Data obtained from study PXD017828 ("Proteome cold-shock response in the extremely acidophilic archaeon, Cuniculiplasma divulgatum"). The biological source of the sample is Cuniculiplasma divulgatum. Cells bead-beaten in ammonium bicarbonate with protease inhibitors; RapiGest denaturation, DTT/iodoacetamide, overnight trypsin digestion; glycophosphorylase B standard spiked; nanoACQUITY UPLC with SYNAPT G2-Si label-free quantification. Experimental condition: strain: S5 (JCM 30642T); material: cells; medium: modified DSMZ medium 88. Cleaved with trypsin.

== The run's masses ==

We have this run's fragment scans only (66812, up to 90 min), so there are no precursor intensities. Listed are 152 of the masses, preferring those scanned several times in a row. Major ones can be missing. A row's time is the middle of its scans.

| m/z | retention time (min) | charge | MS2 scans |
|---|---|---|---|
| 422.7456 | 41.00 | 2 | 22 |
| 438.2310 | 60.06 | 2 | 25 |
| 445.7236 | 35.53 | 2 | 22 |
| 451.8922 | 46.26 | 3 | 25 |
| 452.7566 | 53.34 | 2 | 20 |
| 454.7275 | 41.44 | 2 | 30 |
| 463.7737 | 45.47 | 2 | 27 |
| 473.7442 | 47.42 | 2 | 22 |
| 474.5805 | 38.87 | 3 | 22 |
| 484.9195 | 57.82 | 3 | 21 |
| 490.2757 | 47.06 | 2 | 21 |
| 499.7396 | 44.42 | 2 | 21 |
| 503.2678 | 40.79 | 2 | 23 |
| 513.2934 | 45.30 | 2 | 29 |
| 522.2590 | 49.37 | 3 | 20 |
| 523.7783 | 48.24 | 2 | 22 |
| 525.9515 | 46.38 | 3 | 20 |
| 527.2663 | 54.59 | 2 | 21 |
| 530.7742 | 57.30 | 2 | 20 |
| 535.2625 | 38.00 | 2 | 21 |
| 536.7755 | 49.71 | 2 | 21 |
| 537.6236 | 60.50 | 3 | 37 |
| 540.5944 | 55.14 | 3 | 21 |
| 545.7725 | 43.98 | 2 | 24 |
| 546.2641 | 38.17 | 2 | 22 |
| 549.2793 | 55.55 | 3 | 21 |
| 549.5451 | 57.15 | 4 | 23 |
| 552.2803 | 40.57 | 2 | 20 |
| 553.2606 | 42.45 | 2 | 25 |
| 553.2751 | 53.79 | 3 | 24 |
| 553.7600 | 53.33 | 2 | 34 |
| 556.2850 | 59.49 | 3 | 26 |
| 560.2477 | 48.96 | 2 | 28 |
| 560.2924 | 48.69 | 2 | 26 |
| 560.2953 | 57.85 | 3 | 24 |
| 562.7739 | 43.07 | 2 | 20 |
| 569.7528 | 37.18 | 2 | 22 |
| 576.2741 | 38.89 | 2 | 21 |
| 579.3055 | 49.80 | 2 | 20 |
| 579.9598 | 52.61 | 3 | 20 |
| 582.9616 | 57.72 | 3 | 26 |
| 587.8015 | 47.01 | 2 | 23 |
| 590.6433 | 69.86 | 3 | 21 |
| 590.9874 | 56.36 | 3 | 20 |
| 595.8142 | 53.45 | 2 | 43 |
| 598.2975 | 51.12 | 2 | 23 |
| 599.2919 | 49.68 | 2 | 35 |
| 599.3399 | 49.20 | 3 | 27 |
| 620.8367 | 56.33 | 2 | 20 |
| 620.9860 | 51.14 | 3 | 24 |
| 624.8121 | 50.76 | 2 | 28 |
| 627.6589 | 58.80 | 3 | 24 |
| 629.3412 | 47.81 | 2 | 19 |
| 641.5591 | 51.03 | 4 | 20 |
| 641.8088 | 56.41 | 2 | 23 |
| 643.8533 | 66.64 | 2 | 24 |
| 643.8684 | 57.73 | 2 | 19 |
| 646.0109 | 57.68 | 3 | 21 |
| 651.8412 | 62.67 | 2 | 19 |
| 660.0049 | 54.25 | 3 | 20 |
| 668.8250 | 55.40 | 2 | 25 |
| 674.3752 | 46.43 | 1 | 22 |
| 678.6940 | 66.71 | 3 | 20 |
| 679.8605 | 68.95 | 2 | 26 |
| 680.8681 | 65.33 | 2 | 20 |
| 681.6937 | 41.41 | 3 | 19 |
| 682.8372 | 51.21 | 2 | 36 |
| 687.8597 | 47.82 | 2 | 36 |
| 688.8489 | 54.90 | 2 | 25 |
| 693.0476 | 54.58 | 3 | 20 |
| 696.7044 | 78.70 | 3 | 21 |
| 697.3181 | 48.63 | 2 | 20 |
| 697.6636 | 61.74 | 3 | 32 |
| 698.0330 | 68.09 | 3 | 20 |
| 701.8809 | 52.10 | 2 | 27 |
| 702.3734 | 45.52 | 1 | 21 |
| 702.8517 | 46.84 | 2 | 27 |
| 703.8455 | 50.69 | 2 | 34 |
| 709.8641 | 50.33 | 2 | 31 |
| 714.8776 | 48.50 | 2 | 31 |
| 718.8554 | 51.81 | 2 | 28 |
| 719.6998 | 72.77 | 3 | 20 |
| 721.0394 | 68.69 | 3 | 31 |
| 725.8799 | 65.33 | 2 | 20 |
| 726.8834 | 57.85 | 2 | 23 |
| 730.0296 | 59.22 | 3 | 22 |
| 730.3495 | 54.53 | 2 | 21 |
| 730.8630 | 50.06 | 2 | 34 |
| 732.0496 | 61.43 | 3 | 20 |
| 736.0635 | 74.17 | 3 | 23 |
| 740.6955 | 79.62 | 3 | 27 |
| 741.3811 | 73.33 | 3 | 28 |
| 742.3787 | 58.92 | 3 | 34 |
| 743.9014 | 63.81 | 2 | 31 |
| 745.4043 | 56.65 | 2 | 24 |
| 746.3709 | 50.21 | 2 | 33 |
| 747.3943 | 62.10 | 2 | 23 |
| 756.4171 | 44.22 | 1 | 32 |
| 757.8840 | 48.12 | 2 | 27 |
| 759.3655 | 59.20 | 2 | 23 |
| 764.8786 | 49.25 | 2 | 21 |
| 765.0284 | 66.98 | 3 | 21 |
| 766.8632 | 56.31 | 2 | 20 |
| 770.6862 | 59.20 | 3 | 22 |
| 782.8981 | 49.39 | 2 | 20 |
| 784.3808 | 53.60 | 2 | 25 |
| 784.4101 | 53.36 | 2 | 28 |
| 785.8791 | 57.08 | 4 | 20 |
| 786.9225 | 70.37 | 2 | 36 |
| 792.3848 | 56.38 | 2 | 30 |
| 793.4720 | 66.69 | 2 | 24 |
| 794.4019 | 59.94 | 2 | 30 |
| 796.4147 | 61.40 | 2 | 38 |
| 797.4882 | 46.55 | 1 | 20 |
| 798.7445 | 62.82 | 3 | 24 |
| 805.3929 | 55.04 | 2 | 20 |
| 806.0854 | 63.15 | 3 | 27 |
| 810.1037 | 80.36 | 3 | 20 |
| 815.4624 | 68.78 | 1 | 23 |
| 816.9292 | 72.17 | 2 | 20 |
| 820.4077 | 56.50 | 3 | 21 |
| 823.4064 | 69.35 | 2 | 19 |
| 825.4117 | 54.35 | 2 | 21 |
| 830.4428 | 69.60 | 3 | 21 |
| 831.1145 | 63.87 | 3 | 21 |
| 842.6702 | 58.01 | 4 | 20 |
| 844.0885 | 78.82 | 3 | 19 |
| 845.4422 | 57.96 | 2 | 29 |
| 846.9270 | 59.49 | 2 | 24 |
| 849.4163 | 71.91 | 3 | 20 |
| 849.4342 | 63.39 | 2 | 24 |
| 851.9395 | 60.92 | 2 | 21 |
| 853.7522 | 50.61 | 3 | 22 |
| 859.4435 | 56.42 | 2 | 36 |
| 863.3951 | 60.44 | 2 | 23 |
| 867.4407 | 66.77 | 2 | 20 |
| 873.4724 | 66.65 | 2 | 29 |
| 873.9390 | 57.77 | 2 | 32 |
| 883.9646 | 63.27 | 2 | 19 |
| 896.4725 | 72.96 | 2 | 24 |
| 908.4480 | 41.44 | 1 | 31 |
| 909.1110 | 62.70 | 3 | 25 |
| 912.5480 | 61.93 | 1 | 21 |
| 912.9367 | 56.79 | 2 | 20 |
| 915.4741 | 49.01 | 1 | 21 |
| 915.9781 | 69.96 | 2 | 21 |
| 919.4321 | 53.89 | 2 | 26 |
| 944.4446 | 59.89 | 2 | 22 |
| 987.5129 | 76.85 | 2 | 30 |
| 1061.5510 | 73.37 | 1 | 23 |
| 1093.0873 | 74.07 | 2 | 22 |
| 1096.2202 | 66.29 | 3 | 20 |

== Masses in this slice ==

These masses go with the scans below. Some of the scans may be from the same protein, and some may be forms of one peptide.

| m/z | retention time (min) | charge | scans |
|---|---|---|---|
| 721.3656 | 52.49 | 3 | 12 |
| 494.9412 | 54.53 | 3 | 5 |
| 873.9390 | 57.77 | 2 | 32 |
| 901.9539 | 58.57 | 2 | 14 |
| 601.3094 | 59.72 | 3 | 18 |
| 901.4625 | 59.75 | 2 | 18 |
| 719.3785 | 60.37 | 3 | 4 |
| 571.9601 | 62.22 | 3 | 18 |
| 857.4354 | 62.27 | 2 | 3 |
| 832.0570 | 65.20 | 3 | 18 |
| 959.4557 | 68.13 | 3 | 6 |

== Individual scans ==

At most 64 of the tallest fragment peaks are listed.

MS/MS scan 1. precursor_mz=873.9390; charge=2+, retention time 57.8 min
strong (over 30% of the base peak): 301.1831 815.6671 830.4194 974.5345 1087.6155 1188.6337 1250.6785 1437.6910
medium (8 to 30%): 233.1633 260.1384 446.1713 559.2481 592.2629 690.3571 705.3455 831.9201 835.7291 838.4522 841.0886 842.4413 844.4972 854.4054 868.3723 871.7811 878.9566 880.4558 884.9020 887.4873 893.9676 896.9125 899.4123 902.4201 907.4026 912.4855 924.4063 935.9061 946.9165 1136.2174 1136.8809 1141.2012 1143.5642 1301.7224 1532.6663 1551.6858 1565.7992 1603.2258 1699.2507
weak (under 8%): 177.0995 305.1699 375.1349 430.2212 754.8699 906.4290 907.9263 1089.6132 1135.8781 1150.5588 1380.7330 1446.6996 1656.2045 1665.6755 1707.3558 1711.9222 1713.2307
Rank 1: ENMAITNEPGIYLPGK 0.90
Annotated peaks: [(301.1831, "y(3)"), (375.1349, "b(3)"), (446.1713, "b(4)"), (559.2481, "b(5)"), (844.4972, "y(8)"), (1188.6337, "y(11)"), (1301.7224, "y(12)"), (1446.6996, "b(13)")]

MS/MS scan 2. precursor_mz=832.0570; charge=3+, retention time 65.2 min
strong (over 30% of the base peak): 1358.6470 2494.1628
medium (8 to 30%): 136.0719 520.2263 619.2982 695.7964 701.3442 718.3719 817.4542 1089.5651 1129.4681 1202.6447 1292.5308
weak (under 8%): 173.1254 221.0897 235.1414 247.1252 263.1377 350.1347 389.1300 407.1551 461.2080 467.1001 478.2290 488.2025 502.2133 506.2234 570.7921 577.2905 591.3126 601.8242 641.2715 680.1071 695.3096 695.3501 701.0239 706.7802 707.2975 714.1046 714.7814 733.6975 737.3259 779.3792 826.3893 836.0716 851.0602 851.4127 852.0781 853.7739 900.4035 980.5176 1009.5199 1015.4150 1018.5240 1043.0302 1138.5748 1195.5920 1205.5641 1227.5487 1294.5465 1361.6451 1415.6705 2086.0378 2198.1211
Rank 1: KGDGVLIDYGALYNDYC(cam)SDVTR 0.90
Annotated peaks: [(577.2905, "y(5)"), (601.8242, "b(12)^2"), (737.3259, "y(6)"), (826.3893, "prec-NH3^3"), (900.4035, "y(7)"), (1015.4150, "y(8)"), (1018.5240, "b(10)"), (1089.5651, "b(11)"), (1129.4681, "y(9)"), (1202.6447, "b(12)"), (1292.5308, "y(10)"), (2494.1628, "prec")]

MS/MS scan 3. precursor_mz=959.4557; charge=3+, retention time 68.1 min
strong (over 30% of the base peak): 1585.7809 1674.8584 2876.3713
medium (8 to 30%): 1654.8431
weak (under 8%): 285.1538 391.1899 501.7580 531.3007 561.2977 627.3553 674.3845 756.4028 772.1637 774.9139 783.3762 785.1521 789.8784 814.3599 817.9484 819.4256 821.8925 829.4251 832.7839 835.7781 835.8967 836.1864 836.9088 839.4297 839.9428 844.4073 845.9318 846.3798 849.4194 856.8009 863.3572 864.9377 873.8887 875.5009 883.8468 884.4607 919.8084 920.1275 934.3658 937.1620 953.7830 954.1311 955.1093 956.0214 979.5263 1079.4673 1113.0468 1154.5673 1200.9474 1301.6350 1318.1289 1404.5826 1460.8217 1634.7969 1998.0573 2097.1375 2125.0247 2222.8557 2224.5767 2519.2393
Rank 1: NGADGPSFSTIVAFGENASQPHYSPGLR 0.60
Annotated peaks: [(821.8925, "y(15)-NH3^2"), (829.4251, "y(7)"), (953.7830, "prec-NH3^3"), (2519.2393, "y(24)"), (2876.3713, "prec")]

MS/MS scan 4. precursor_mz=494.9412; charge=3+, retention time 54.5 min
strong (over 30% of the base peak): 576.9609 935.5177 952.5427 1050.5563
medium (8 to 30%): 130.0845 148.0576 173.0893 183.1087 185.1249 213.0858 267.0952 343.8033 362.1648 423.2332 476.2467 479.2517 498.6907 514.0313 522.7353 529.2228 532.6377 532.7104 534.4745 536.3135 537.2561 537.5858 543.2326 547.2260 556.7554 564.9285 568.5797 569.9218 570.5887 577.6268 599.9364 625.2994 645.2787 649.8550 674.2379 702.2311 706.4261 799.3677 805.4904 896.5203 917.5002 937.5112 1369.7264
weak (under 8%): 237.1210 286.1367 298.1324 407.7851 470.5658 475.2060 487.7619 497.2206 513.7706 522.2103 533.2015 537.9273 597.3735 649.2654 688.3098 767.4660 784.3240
Rank 1: IASDSIEAVHLSLK 0.90
Annotated peaks: [(130.0845, "y(1)-NH3"), (185.1249, "b(2)"), (597.3735, "y(5)"), (649.8550, "y(12)^2"), (767.4660, "y(7)"), (896.5203, "y(8)"), (1369.7264, "y(13)")]

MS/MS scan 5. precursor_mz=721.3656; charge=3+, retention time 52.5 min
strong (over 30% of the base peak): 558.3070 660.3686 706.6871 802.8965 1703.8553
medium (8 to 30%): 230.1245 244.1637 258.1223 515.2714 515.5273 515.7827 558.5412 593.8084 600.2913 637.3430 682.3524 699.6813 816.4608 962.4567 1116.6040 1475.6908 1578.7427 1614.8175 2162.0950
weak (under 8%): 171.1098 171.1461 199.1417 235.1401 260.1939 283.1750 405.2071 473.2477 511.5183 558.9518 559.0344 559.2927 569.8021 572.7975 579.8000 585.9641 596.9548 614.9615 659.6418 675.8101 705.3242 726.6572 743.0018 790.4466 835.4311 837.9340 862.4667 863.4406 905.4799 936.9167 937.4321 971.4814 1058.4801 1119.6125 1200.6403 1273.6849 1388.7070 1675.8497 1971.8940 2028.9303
Rank 1: unknown

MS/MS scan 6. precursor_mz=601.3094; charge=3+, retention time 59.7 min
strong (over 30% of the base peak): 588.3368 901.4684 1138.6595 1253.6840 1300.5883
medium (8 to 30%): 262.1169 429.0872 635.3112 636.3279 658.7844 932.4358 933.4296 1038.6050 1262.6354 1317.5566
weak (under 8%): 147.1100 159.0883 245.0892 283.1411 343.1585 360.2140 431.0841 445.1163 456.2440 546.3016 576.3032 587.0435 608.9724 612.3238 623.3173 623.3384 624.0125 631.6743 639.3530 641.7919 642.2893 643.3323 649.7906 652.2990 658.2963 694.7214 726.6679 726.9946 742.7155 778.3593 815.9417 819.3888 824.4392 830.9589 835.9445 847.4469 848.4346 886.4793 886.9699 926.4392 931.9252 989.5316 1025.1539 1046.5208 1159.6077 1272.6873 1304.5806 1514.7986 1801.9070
Rank 1: ESEAILIINGGENSLDK 0.90
Annotated peaks: [(147.1100, "y(1)"), (576.3032, "y(5)"), (643.3323, "b(6)"), (819.3888, "y(8)"), (901.4684, "prec^2"), (933.4296, "y(9)"), (1046.5208, "y(10)"), (1159.6077, "y(11)"), (1272.6873, "y(12)")]

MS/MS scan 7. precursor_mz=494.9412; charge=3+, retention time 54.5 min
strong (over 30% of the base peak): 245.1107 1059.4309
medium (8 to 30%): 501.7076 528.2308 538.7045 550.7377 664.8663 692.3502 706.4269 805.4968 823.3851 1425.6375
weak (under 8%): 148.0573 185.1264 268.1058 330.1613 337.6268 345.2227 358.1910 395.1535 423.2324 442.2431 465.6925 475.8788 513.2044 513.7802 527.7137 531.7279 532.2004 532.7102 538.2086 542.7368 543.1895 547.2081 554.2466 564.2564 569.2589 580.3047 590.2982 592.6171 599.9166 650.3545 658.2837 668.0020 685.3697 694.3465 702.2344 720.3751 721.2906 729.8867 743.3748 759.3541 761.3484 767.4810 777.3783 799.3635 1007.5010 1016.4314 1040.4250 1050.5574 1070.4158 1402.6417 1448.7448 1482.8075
Rank 1: IASDSIEAVHLSLK 0.60
Annotated peaks: [(185.1264, "b(2)"), (685.3697, "y(13)^2"), (767.4810, "y(7)"), (1482.8075, "prec")]

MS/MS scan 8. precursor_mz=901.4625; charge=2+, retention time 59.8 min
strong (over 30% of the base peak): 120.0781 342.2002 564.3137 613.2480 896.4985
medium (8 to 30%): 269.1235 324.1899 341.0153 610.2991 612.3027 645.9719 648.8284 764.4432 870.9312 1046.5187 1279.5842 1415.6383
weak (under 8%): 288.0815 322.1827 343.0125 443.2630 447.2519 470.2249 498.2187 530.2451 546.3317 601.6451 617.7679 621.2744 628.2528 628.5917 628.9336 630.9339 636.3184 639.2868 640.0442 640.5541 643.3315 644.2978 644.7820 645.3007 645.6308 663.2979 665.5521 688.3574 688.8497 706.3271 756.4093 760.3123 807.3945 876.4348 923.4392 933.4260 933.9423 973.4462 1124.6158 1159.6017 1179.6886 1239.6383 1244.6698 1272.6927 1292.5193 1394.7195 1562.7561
The same neutral mass as scan 6, in a different charge state and at about the same time. Recurring here: scan 6's b(6), y(9), y(10), y(11) and y(12).
Rank 1: ESEAILIINGGENSLDK 0.90
Annotated peaks: [(530.2451, "b(5)"), (643.3315, "b(6)"), (756.4093, "b(7)"), (933.4260, "y(9)"), (1046.5187, "y(10)"), (1159.6017, "y(11)"), (1272.6927, "y(12)")]

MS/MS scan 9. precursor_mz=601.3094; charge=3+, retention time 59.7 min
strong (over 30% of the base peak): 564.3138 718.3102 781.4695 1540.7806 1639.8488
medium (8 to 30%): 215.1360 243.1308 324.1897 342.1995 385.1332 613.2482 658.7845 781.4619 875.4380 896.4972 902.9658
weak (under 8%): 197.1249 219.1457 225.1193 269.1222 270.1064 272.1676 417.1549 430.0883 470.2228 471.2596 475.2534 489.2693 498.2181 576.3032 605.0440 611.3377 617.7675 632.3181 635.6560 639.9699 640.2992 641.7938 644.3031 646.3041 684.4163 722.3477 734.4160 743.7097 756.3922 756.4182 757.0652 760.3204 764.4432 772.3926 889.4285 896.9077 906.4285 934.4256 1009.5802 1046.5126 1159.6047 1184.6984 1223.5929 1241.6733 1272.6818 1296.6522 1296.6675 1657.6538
Same precursor as scan 6 and at about the same time. Shared peaks include that scan's y(5), y(10), y(11) and y(12).
Rank 1: ESEAILIINGGENSLDK 0.90
Annotated peaks: [(417.1549, "b(4)"), (576.3032, "y(5)"), (756.4182, "b(7)"), (1046.5126, "y(10)"), (1159.6047, "y(11)"), (1272.6818, "y(12)"), (1540.7806, "b(15)")]

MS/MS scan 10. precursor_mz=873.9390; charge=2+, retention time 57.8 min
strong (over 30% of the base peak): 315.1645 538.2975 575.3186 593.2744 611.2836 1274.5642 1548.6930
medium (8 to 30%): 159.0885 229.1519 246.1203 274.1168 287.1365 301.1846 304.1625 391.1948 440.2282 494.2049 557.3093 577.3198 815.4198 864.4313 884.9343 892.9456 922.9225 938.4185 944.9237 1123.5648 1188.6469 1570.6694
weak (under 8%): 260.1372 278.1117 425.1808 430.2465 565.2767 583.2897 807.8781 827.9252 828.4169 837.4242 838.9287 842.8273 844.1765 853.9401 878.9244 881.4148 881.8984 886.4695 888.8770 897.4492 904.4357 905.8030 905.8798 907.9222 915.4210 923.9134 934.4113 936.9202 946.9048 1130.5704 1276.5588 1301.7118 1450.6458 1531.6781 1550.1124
The same precursor as scan 1 and at about the same time. Recurring here: that scan's y(3), y(11) and y(12).
Rank 1: ENMAITNEPGIYLPGK 0.60
Annotated peaks: [(301.1846, "y(3)"), (1188.6469, "y(11)"), (1301.7118, "y(12)")]

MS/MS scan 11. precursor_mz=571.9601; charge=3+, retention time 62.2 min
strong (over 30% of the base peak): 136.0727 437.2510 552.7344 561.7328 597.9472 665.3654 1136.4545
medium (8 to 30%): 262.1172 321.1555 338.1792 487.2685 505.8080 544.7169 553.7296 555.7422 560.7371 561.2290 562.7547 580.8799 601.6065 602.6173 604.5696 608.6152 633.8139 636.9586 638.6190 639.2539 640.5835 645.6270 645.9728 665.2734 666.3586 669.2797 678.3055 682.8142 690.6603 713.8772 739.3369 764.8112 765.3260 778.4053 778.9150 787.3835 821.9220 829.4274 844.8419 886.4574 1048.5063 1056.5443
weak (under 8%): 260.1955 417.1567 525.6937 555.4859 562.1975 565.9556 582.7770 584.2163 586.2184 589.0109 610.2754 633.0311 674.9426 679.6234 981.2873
Rank 1: ASEELKEVYDIVYR 0.99
Annotated peaks: [(321.1555, "y(2)-NH3"), (338.1792, "y(2)"), (417.1567, "b(4)"), (437.2510, "y(3)"), (565.9556, "prec-H2O^3"), (582.7770, "b(10)^2"), (665.3654, "y(5)"), (713.8772, "y(11)^2"), (778.4053, "y(12)^2"), (787.3835, "b(7)"), (821.9220, "y(13)^2"), (886.4574, "b(8)"), (1056.5443, "y(8)")]

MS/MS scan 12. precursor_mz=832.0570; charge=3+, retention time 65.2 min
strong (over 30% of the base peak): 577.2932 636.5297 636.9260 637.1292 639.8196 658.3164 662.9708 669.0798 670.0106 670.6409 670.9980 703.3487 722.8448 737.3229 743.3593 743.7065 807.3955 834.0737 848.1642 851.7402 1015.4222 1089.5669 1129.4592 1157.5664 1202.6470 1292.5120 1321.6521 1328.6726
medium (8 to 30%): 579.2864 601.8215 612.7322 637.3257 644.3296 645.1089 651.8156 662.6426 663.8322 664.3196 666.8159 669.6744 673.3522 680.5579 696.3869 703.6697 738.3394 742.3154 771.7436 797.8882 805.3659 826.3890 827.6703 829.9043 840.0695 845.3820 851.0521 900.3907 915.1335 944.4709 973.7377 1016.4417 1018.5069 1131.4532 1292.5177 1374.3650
The same precursor as scan 2 and at about the same time. The peaks in common include that scan's b(12), b(12)^2, y(5), y(6), y(7), y(8), y(9) and y(10).
Rank 1: KGDGVLIDYGALYNDYC(cam)SDVTR 0.90
Annotated peaks: [(577.2932, "y(5)"), (601.8215, "b(12)^2"), (737.3229, "y(6)"), (797.8882, "b(15)^2"), (826.3890, "prec-NH3^3"), (900.3907, "y(7)"), (944.4709, "b(9)-NH3"), (1015.4222, "y(8)"), (1018.5069, "b(10)"), (1089.5669, "b(11)"), (1129.4592, "y(9)"), (1202.6470, "b(12)"), (1292.5177, "y(10)")]

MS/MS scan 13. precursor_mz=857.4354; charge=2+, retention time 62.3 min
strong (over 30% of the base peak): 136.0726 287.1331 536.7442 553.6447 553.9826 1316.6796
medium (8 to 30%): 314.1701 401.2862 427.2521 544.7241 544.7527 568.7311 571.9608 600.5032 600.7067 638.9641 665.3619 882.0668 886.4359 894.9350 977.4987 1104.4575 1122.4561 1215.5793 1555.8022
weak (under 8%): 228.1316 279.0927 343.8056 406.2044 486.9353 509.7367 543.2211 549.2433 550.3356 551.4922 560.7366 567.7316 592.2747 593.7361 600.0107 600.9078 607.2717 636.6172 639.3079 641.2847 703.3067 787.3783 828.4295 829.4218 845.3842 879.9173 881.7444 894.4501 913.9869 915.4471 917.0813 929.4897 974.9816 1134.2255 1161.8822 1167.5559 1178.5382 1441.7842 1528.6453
Rank 1: ASEELKEVYDIVYR 0.90
Annotated peaks: [(550.3356, "y(4)"), (639.3079, "b(11)^2"), (665.3619, "y(5)"), (787.3783, "b(7)"), (828.4295, "y(6)"), (886.4359, "b(8)"), (1555.8022, "y(12)")]

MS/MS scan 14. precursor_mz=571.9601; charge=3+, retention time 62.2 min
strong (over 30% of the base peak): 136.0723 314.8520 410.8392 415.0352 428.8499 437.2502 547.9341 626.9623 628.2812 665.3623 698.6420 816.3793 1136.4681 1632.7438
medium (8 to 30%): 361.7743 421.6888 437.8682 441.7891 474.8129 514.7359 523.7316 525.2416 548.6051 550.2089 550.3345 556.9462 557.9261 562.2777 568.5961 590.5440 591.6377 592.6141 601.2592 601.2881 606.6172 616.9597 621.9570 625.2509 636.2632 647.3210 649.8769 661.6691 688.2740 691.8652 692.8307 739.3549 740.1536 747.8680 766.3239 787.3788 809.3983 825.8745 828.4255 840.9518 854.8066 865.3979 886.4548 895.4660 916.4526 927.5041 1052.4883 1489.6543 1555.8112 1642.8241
Same precursor as scan 11 and at about the same time. The peaks in common include that scan's b(7), b(8), y(3) and y(5).
Rank 1: ASEELKEVYDIVYR 0.90
Annotated peaks: [(437.2502, "y(3)"), (550.3345, "y(4)"), (665.3623, "y(5)"), (787.3788, "b(7)"), (828.4255, "y(6)"), (886.4548, "b(8)"), (927.5041, "y(7)"), (1555.8112, "y(12)"), (1642.8241, "y(13)")]

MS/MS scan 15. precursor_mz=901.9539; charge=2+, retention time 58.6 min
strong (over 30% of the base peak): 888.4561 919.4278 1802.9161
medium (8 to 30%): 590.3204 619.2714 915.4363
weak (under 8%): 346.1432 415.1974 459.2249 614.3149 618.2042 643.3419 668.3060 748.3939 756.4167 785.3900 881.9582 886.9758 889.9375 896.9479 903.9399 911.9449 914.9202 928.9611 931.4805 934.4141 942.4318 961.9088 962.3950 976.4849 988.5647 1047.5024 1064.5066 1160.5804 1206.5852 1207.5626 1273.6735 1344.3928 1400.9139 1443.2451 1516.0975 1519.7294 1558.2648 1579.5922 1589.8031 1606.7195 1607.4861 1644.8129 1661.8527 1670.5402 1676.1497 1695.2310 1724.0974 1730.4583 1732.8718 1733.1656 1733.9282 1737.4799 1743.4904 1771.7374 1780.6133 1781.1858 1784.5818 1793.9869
Rank 1: unknown

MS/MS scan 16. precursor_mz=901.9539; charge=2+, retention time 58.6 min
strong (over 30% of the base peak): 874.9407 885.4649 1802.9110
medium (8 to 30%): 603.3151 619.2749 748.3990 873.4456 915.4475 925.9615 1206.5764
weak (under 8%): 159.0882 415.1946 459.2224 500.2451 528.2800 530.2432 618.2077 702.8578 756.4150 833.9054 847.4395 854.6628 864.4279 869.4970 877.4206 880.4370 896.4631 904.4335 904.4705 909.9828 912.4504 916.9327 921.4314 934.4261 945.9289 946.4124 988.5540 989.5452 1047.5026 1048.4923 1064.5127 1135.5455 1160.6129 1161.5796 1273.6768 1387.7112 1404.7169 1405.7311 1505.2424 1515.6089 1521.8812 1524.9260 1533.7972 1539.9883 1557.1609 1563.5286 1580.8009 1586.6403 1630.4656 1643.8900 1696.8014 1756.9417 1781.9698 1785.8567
Rank 1: unknown

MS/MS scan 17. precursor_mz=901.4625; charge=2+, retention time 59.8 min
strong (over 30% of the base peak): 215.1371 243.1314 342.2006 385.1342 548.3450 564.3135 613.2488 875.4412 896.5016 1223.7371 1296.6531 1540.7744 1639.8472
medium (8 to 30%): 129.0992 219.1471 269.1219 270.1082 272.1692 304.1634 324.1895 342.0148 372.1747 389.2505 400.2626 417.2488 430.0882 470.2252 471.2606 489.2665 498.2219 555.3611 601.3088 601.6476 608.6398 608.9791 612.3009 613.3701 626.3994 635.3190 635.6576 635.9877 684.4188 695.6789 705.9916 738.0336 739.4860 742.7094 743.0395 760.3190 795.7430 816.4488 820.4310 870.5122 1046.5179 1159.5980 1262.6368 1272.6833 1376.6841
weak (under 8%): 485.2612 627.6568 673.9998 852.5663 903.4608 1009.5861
Same precursor as scan 8 and at about the same time. The peaks in common include scan 8's y(10), y(11) and y(12).
Rank 1: ESEAILIINGGENSLDK 0.85
Annotated peaks: [(1046.5179, "y(10)"), (1159.5980, "y(11)"), (1272.6833, "y(12)"), (1540.7744, "b(15)")]

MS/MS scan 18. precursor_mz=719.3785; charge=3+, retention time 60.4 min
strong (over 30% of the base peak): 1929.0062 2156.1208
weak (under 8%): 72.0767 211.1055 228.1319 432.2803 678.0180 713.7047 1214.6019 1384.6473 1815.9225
Rank 1: VQLDEENMPITAGNVITLAK 0.40
Annotated peaks: [(211.1055, "b(2)-NH3"), (228.1319, "b(2)"), (432.2803, "y(4)"), (713.7047, "prec-NH3^3"), (1815.9225, "y(17)"), (1929.0062, "y(18)"), (2156.1208, "prec")]

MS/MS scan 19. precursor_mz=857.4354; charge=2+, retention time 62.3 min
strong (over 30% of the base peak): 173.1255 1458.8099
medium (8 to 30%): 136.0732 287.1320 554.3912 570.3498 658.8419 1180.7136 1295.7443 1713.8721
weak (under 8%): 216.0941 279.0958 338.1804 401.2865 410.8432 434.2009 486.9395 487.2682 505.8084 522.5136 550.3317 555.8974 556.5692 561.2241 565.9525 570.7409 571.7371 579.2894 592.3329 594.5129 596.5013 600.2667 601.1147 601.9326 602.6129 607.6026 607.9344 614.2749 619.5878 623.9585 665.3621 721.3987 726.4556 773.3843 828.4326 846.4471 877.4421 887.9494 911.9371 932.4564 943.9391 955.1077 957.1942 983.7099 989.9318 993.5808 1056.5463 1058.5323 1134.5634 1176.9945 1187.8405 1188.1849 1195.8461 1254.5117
The same precursor as scan 13 and at about the same time. The peaks in common include scan 13's y(4), y(5) and y(6).
Rank 1: ASEELKEVYDIVYR 0.90
Annotated peaks: [(136.0732, "immonium Y"), (338.1804, "y(2)"), (550.3317, "y(4)"), (665.3621, "y(5)"), (828.4326, "y(6)"), (1056.5463, "y(8)"), (1713.8721, "prec")]

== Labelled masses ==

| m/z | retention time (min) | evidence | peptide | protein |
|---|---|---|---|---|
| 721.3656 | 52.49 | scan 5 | unknown | - |
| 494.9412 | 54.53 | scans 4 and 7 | IASDSIEAVHLSLK | Xaa-Pro aminopeptidase (A0A1N5TYF6) |
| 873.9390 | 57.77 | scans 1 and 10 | ENMAITNEPGIYLPGK | Xaa-Pro aminopeptidase (A0A1N5TYF6) |
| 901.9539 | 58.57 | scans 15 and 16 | unknown | - |
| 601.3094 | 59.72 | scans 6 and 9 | ESEAILIINGGENSLDK | Xaa-Pro aminopeptidase (A0A1N5TYF6) |
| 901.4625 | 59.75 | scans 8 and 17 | ESEAILIINGGENSLDK | Xaa-Pro aminopeptidase (A0A1N5TYF6) |
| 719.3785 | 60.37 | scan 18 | VQLDEENMPITAGNVITLAK (only a guess) | - |
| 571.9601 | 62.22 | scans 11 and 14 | ASEELKEVYDIVYR | Xaa-Pro aminopeptidase (A0A1N5TYF6) |
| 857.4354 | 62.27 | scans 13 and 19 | ASEELKEVYDIVYR | Xaa-Pro aminopeptidase (A0A1N5TYF6) |
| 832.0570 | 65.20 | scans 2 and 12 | KGDGVLIDYGALYNDYC(cam)SDVTR | Xaa-Pro aminopeptidase (A0A1N5TYF6) |
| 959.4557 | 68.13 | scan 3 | NGADGPSFSTIVAFGENASQPHYSPGLR (uncertain) | Xaa-Pro aminopeptidase (A0A1N5TYF6), if the peptide is right |

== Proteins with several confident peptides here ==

- Scans 1, 2, 4, 6, 8, 9, 11, 12, 13, 14, 17 and 19: 5 peptides of Xaa-Pro aminopeptidase (CSP5_0737, A0A1N5TYF6). These scans cover residues 12-28, 147-160, 210-231, 238-251 and 314-329 of its 359 residues. Scans 3, 7 and 10 may belong here too.